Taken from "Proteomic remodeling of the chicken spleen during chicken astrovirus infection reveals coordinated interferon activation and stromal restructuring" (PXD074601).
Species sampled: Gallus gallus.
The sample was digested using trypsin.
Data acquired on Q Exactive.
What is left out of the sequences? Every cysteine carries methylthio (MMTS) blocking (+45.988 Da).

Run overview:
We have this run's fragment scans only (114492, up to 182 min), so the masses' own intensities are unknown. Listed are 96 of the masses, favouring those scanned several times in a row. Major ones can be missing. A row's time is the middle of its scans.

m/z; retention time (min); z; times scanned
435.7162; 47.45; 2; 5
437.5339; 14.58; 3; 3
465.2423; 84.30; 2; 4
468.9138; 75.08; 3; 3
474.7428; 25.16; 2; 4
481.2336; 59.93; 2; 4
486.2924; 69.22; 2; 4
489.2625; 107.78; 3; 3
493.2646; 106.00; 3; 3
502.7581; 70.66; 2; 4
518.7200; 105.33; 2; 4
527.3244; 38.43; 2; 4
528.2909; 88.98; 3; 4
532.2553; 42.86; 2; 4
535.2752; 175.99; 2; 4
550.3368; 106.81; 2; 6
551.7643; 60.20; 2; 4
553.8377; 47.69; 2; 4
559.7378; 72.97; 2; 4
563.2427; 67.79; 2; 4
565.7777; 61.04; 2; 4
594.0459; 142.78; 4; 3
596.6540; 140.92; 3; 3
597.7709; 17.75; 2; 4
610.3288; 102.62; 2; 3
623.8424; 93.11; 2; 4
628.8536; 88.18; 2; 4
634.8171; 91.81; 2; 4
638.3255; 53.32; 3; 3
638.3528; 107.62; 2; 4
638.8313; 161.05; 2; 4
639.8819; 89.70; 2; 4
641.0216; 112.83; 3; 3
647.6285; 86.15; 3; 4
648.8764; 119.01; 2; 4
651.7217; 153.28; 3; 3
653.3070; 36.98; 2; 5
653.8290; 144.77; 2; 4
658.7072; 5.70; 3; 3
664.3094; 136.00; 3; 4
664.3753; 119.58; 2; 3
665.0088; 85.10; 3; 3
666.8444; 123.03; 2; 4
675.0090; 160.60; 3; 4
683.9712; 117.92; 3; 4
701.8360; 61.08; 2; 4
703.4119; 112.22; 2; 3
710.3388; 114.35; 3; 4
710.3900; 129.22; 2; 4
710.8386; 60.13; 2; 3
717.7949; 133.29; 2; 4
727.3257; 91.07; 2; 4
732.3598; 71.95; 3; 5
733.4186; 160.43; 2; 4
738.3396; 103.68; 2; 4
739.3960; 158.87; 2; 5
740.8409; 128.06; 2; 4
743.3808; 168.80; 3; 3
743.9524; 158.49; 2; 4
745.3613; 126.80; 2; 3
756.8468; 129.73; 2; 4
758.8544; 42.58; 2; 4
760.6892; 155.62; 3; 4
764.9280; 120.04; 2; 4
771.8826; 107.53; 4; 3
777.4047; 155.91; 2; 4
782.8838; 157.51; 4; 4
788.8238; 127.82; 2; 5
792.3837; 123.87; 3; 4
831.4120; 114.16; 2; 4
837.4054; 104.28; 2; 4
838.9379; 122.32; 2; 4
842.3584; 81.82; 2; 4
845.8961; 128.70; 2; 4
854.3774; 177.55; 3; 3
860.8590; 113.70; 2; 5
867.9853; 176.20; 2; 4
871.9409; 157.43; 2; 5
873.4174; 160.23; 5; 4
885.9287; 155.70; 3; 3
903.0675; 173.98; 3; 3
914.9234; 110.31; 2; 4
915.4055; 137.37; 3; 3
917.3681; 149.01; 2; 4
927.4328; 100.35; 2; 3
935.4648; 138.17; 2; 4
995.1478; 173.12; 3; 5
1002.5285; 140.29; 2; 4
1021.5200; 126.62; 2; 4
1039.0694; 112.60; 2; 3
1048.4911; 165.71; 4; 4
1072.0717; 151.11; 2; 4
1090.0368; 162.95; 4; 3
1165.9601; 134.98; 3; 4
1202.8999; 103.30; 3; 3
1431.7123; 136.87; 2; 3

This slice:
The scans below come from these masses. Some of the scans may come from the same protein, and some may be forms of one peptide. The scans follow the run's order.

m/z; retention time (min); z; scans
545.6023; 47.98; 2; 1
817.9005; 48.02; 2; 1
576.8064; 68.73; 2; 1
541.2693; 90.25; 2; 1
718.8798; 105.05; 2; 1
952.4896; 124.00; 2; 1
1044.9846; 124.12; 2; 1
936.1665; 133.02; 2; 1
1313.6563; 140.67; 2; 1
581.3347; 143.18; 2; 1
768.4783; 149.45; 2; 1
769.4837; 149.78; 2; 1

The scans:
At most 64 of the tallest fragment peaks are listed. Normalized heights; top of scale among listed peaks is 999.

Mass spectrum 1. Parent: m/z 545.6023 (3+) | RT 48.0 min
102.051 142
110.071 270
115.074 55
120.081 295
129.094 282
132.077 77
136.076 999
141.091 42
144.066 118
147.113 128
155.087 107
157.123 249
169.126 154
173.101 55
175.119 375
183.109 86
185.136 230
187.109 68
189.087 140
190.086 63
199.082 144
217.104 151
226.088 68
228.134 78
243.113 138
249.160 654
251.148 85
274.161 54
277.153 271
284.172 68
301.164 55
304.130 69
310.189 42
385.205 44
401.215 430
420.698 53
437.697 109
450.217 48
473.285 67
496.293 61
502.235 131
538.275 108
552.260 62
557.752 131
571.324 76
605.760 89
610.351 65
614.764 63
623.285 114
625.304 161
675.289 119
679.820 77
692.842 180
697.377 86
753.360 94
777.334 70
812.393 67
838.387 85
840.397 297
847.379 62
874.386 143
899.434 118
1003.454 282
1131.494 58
What it could be:
#1 LYLNQYSQSHPER	0.99
Source protein: GDP-mannose pyrophosphorylase A (GMPPA, F1NYN9)
Assigned peaks: immonium H (110.071) | immonium Y (136.076) | y1 (175.119) | int. LN (228.134) | a2 (249.160) | b2 (277.153) | y3 (401.215) | y7++ (420.698) | y8++ (502.235) | y4 (538.275) | y9-NH3++ (557.752) | y10-NH3++ (614.764) | y10++ (623.285) | y5 (625.304) | y11++ (679.820) | y6 (753.360) | y7 (840.397) | y8 (1003.454)

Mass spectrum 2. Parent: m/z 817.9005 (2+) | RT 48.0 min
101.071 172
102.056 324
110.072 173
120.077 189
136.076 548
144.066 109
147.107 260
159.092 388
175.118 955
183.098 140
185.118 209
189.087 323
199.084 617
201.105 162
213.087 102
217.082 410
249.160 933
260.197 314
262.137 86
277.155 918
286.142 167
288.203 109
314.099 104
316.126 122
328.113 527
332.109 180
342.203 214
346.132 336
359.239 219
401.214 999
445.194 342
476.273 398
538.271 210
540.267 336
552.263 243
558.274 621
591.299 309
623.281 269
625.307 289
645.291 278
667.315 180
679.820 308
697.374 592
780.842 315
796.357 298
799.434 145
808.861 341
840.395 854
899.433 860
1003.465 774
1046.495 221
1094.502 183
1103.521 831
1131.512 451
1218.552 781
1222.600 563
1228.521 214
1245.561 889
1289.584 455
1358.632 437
Same neutral mass as scan 1, in a different charge state and at about the same time. Shared peaks include scan 1's y1, y3, y4, y5, y7, y8, y10++ and y11++.
What it could be:
#1 LYLNQYSQSHPER	0.99
Source protein: GDP-mannose pyrophosphorylase A (GMPPA, F1NYN9)
Assigned peaks: immonium Q (101.071) | immonium E (102.056) | immonium H (110.072) | immonium Y (136.076) | y1 (175.118) | a2 (249.160) | b2 (277.155) | y3 (401.214) | y4 (538.271) | y10++ (623.281) | y5 (625.307) | y11++ (679.820) | y7 (840.395) | y8 (1003.465) | y9 (1131.512) | y10-NH3 (1228.521) | y10 (1245.561) | y11 (1358.632)

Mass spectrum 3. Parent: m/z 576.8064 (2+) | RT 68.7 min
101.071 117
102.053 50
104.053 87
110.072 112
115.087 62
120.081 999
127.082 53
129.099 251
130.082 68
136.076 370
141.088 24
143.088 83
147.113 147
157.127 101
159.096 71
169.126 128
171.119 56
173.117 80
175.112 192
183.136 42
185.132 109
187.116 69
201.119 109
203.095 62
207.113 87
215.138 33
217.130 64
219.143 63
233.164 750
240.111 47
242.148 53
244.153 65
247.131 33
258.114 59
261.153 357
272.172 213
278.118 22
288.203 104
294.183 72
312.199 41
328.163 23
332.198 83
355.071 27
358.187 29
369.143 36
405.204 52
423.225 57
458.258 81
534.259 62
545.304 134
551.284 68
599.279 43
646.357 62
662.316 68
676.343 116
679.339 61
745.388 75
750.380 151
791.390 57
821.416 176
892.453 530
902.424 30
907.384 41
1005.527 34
What it could be:
#1 FLAAAQQEFK	0.99
Source protein: GDP-mannose pyrophosphorylase A (GMPPA, F1NYN9)
Assigned peaks: immonium Q (101.071) | immonium F (120.081) | y1 (147.113) | a2 (233.164) | y2 (294.183) | int. AQQ (328.163) | b3 (332.198) | y3 (423.225) | y4-NH3 (534.259) | y4 (551.284) | y5-NH3 (662.316) | y5 (679.339) | y6 (750.380) | y7 (821.416) | y8 (892.453)

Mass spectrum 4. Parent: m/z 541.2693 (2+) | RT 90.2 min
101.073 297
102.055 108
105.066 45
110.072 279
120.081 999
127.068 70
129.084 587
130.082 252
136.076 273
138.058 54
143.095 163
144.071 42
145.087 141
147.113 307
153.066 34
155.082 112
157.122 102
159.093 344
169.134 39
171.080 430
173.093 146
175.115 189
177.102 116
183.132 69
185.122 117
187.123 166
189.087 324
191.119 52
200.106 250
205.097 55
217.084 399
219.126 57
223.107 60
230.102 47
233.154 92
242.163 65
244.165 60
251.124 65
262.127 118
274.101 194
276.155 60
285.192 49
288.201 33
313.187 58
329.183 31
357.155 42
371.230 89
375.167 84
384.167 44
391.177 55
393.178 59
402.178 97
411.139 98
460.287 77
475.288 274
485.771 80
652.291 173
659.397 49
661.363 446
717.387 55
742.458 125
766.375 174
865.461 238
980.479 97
What it could be:
#1 TDGFWSQIK	0.99
Source protein: GDP-mannose pyrophosphorylase A (GMPPA, F1NYN9)
Assigned peaks: immonium F (120.081) | y1 (147.113) | immonium W (159.093) | a2 (189.087) | b2 (217.084) | b3 (274.101) | int. SQI (329.183) | y3-NH3 (371.230) | int. WSQ-H2O (384.167) | int. GFW (391.177) | int. WSQ (402.178) | y4 (475.288) | y5 (661.363) | y7 (865.461) | y8 (980.479)

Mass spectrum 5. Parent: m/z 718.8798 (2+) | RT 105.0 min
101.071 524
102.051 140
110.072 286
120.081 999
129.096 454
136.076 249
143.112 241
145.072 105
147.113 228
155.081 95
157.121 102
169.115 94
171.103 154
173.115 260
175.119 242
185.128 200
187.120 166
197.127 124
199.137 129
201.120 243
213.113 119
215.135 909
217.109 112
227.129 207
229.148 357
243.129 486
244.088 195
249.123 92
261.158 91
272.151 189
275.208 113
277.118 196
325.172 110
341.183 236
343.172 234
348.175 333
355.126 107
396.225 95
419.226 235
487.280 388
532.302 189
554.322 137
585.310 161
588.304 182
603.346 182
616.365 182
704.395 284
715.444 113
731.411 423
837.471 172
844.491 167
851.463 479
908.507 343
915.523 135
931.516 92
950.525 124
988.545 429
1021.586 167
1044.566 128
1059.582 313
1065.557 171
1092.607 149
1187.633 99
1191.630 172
What it could be:
#1 LEQDVFTALAGSGK selected as M+1	0.99
Source protein: GDP-mannose pyrophosphorylase A (GMPPA, F1NYN9)
Assigned peaks: immonium Q (101.071) | immonium F (120.081) | y1 (147.113) | y5 (419.226) | y12-H2O++ (588.304) | y7 (603.346) | y8 (704.395) | y9 (851.463) | y10 (950.525) | y11 (1065.557)

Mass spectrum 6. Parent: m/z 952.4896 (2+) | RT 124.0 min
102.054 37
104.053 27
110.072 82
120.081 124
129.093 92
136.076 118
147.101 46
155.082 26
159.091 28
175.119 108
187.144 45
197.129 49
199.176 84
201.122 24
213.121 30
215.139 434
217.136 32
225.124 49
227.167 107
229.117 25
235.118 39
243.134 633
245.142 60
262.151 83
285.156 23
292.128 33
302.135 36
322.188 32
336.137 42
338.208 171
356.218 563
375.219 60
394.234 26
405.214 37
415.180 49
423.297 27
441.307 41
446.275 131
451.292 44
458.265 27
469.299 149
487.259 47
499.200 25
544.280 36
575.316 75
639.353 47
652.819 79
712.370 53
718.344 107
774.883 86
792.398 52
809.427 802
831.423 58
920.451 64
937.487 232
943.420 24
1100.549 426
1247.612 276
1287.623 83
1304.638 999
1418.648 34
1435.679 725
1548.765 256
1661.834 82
What it could be:
#1 EILLMGFYQPHEALSR	0.99
Source protein: GDP-mannose pyrophosphorylase A (GMPPA, F1NYN9)
Assigned peaks: a1 (102.054) | immonium M (104.053) | immonium H (110.072) | immonium F (120.081) | immonium Y (136.076) | y1 (175.119) | int. LS (201.122) | a2 (215.139) | b2-H2O (225.124) | int. PH (235.118) | b2 (243.134) | y2 (262.151) | int. YQ (292.128) | int. MGF (336.137) | b3-H2O (338.208) | b3 (356.218) | a4 (441.307) | y4 (446.275) | b4-H2O (451.292) | b4 (469.299) | int. MGFY (499.200) | y5 (575.316) | b6-H2O (639.353) | y11++ (652.819) | y6 (712.370) | y12++ (718.344) | y13++ (774.883) | y7-NH3 (792.398) | y7 (809.427) | y14++ (831.423) | y8-NH3 (920.451) | y8 (937.487) | y9 (1100.549) | y10 (1247.612) | y11-NH3 (1287.623) | y11 (1304.638) | y12-NH3 (1418.648) | y12 (1435.679) | y13 (1548.765) | y14 (1661.834)

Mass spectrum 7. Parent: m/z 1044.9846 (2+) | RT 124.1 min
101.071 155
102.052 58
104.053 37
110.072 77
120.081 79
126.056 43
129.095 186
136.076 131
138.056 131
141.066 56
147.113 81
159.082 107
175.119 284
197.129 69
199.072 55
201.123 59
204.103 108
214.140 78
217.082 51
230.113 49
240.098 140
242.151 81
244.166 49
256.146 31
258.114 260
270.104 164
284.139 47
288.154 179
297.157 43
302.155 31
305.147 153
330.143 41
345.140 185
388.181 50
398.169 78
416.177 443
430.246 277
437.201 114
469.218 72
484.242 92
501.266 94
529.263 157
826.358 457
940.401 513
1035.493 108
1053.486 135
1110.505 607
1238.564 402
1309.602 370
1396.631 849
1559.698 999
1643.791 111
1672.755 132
What it could be:
#1 ASEQIYSAQGINPYECLR selected as M+1	0.99
Source protein: Dynactin subunit 1 (DCTN1, A0A8V0XWP0)
Assigned peaks: immonium Q (101.071) | immonium Y (136.076) | b2-H2O (141.066) | y1 (175.119) | int. SE-H2O (199.072) | int. SE (217.082) | int. QI (242.151) | int. SEQ (345.140) | a4 (388.181) | b4-H2O (398.169) | b4 (416.177) | y3 (437.201) | a5 (501.266) | b5 (529.263) | y6 (826.358) | y7 (940.401) | y8 (1053.486) | y9 (1110.505) | y10 (1238.564) | y11 (1309.602) | y12 (1396.631) | y13 (1559.698)

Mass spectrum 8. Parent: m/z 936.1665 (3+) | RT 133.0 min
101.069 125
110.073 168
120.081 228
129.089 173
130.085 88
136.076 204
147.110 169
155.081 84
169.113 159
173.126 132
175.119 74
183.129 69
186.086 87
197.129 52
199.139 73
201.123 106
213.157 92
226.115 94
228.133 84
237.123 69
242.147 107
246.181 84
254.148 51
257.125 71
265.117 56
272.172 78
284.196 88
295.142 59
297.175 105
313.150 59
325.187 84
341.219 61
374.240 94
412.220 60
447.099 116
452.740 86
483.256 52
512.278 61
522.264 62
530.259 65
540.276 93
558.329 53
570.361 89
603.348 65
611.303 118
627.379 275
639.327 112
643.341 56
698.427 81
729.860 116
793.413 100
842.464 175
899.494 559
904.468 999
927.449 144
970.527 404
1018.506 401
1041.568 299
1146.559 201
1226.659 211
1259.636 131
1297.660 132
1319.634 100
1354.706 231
What it could be:
#1 GAPASGVASIVSGIAGGVGAGQAAGGSAGPVQVK selected as M+1	0.90
Source protein: Dynactin subunit 1 (DCTN1, A0A8V0XWP0)
Assigned peaks: a2 (101.069) | y1-NH3 (130.085) | y1 (147.110) | int. AGG (186.086) | b3 (226.115) | int. GVA (228.133) | y2 (246.181) | int. GPV (254.148) | int. AGQ (257.125) | int. PASG (313.150) | int. PVQ (325.187) | y3 (374.240) | int. PASGV (412.220) | int. PASGVA (483.256) | y12-H2O++ (512.278) | b7-H2O (522.264) | b7 (540.276) | y5 (570.361) | b8 (611.303) | y6 (627.379) | y7 (698.427) | b10-H2O (793.413) | y9 (842.464) | y10 (899.494) | y11 (970.527) | y12 (1041.568) | y14 (1226.659) | y15 (1297.660) | y16 (1354.706)

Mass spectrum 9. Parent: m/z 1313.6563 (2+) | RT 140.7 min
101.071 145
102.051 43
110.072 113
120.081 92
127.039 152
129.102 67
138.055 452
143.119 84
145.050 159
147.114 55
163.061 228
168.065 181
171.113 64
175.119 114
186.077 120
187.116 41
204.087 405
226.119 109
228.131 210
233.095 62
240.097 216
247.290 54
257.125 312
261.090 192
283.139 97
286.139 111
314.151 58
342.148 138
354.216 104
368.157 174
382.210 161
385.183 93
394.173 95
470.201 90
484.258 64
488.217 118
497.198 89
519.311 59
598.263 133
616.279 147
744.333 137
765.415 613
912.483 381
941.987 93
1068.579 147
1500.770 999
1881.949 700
What it could be:
#1 EMVQQQPGAGVPTSFGVFPSSSFLK selected as M+1	0.90
Source protein: Dynactin subunit 1 (DCTN1, A0A8V0XWP0)
Assigned peaks: immonium Q (101.071) | immonium F (120.081) | y1-H2O (129.102) | y1 (147.114) | int. QP (226.119) | a2 (233.095) | int. QQ (257.125) | b2 (261.090) | int. QPG (283.139) | int. PTS (286.139) | b3-H2O (342.148) | int. PGAGV (382.210) | int. QQQ (385.183) | b4-H2O (470.201) | b4 (488.217) | b5-H2O (598.263) | b5 (616.279) | b6 (744.333) | y7 (765.415) | y8 (912.483) | y10 (1068.579) | y14 (1500.770) | y19 (1881.949)

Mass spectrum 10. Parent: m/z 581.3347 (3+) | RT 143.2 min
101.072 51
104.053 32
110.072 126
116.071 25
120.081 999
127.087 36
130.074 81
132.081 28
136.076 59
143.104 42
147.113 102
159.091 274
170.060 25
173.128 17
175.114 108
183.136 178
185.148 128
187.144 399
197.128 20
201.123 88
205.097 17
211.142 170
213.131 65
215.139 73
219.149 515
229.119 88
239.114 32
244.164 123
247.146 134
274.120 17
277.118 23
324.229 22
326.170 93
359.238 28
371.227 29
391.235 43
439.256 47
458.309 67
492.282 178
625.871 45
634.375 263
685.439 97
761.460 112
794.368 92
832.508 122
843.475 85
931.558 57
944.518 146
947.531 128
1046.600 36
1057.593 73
What it could be:
#1 FVLDPLITHTLPFTK	0.99
Source protein: Alcohol dehydrogenase 1 (ADH1, P23991)
Assigned peaks: immonium H (110.072) | y2-NH3++ (116.071) | immonium F (120.081) | y1 (147.113) | int. IT-CO (187.144) | int. IT-H2O (197.128) | int. LD-CO (201.123) | int. IT (215.139) | a2 (219.149) | int. LD (229.119) | int. TH (239.114) | b2 (247.146) | int. PLI (324.229) | int. LDP (326.170) | int. LDPL (439.256) | y4 (492.282) | b11++ (625.871) | y11++ (634.375) | y7 (843.475) | y8 (944.518) | y9 (1057.593)

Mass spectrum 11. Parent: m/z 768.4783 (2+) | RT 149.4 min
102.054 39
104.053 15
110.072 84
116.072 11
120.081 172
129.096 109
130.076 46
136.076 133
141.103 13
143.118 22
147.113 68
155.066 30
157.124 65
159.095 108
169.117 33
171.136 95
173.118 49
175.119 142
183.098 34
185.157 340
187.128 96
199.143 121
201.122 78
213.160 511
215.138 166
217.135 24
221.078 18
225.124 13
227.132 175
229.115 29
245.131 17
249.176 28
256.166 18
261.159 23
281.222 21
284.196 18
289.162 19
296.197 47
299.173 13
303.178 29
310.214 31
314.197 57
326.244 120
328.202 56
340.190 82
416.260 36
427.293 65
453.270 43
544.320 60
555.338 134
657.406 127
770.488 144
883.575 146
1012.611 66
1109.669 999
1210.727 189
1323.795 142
What it could be:
#1 VLLTPELLLQLQR	0.99
Source protein: Dynactin subunit 1 (DCTN1, A0A8V0XWP0)
Assigned peaks: immonium E (102.054) | y1 (175.119) | b2 (213.160) | int. LT (215.138) | y2 (303.178) | b3 (326.244) | y3 (416.260) | b4 (427.293) | int. PELL (453.270) | y4 (544.320) | y9++ (555.338) | y5 (657.406) | y6 (770.488) | y7 (883.575) | y8 (1012.611) | y9 (1109.669) | y10 (1210.727) | y11 (1323.795)

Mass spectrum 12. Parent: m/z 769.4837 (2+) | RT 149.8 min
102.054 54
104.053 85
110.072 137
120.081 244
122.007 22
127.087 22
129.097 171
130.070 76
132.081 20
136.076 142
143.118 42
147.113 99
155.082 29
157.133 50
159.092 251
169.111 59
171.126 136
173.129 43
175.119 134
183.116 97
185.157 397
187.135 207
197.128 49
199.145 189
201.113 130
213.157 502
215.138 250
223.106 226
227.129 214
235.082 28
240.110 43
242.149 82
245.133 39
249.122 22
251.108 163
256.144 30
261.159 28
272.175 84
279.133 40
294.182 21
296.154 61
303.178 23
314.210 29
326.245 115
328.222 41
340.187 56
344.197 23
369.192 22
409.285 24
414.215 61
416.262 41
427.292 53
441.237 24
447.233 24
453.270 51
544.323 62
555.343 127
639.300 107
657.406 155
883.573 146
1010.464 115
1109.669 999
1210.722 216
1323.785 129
What it could be:
#1 VLLTPELLLQLQR selected as M+2	0.99
Source protein: Dynactin subunit 1 (DCTN1, A0A8V0XWP0)
Assigned peaks: immonium E (102.054) | y1 (175.119) | b2 (213.157) | y2 (303.178) | b3 (326.245) | int. LLT (328.222) | int. PEL (340.187) | b4-H2O (409.285) | y3 (416.262) | b4 (427.292) | int. LTPE (441.237) | int. PELL (453.270) | y4 (544.323) | y9++ (555.343) | y5 (657.406) | y7 (883.573) | y9 (1109.669) | y10 (1210.722)

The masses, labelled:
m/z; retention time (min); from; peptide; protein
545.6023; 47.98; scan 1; LYLNQYSQSHPER; GMPPA
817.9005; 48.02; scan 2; LYLNQYSQSHPER; GMPPA
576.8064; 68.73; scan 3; FLAAAQQEFK; GMPPA
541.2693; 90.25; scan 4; TDGFWSQIK; GMPPA
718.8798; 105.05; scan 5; LEQDVFTALAGSGK selected as M+1; GMPPA
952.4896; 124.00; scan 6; EILLMGFYQPHEALSR; GMPPA
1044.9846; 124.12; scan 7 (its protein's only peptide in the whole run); ASEQIYSAQGINPYECLR selected as M+1; DCTN1 (rests on one peptide)
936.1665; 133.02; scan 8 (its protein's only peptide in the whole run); GAPASGVASIVSGIAGGVGAGQAAGGSAGPVQVK selected as M+1; DCTN1 (rests on one peptide)
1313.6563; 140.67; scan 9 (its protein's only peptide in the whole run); EMVQQQPGAGVPTSFGVFPSSSFLK selected as M+1; DCTN1 (rests on one peptide)
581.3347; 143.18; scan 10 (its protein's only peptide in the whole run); FVLDPLITHTLPFTK; ADH1 (rests on one peptide)
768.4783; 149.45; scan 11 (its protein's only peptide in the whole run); VLLTPELLLQLQR; DCTN1 (rests on one peptide)
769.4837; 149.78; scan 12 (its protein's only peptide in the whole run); VLLTPELLLQLQR selected as M+2; DCTN1 (rests on one peptide)

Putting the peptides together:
- Scans 1, 2, 3, 4, 5 and 6: 5 peptides of GDP-mannose pyrophosphorylase A (GMPPA, F1NYN9). These scans cover residues 53-78, 230-243, 249-257 and 268-280 of its 428 residues.
- Scans 7, 8, 9, 11 and 12: 4 peptides of Dynactin subunit 1 (DCTN1, A0A8V0XWP0). These scans cover residues 854-871, 1032-1065, 1187-1211 and 1240-1252 of its 1256 residues.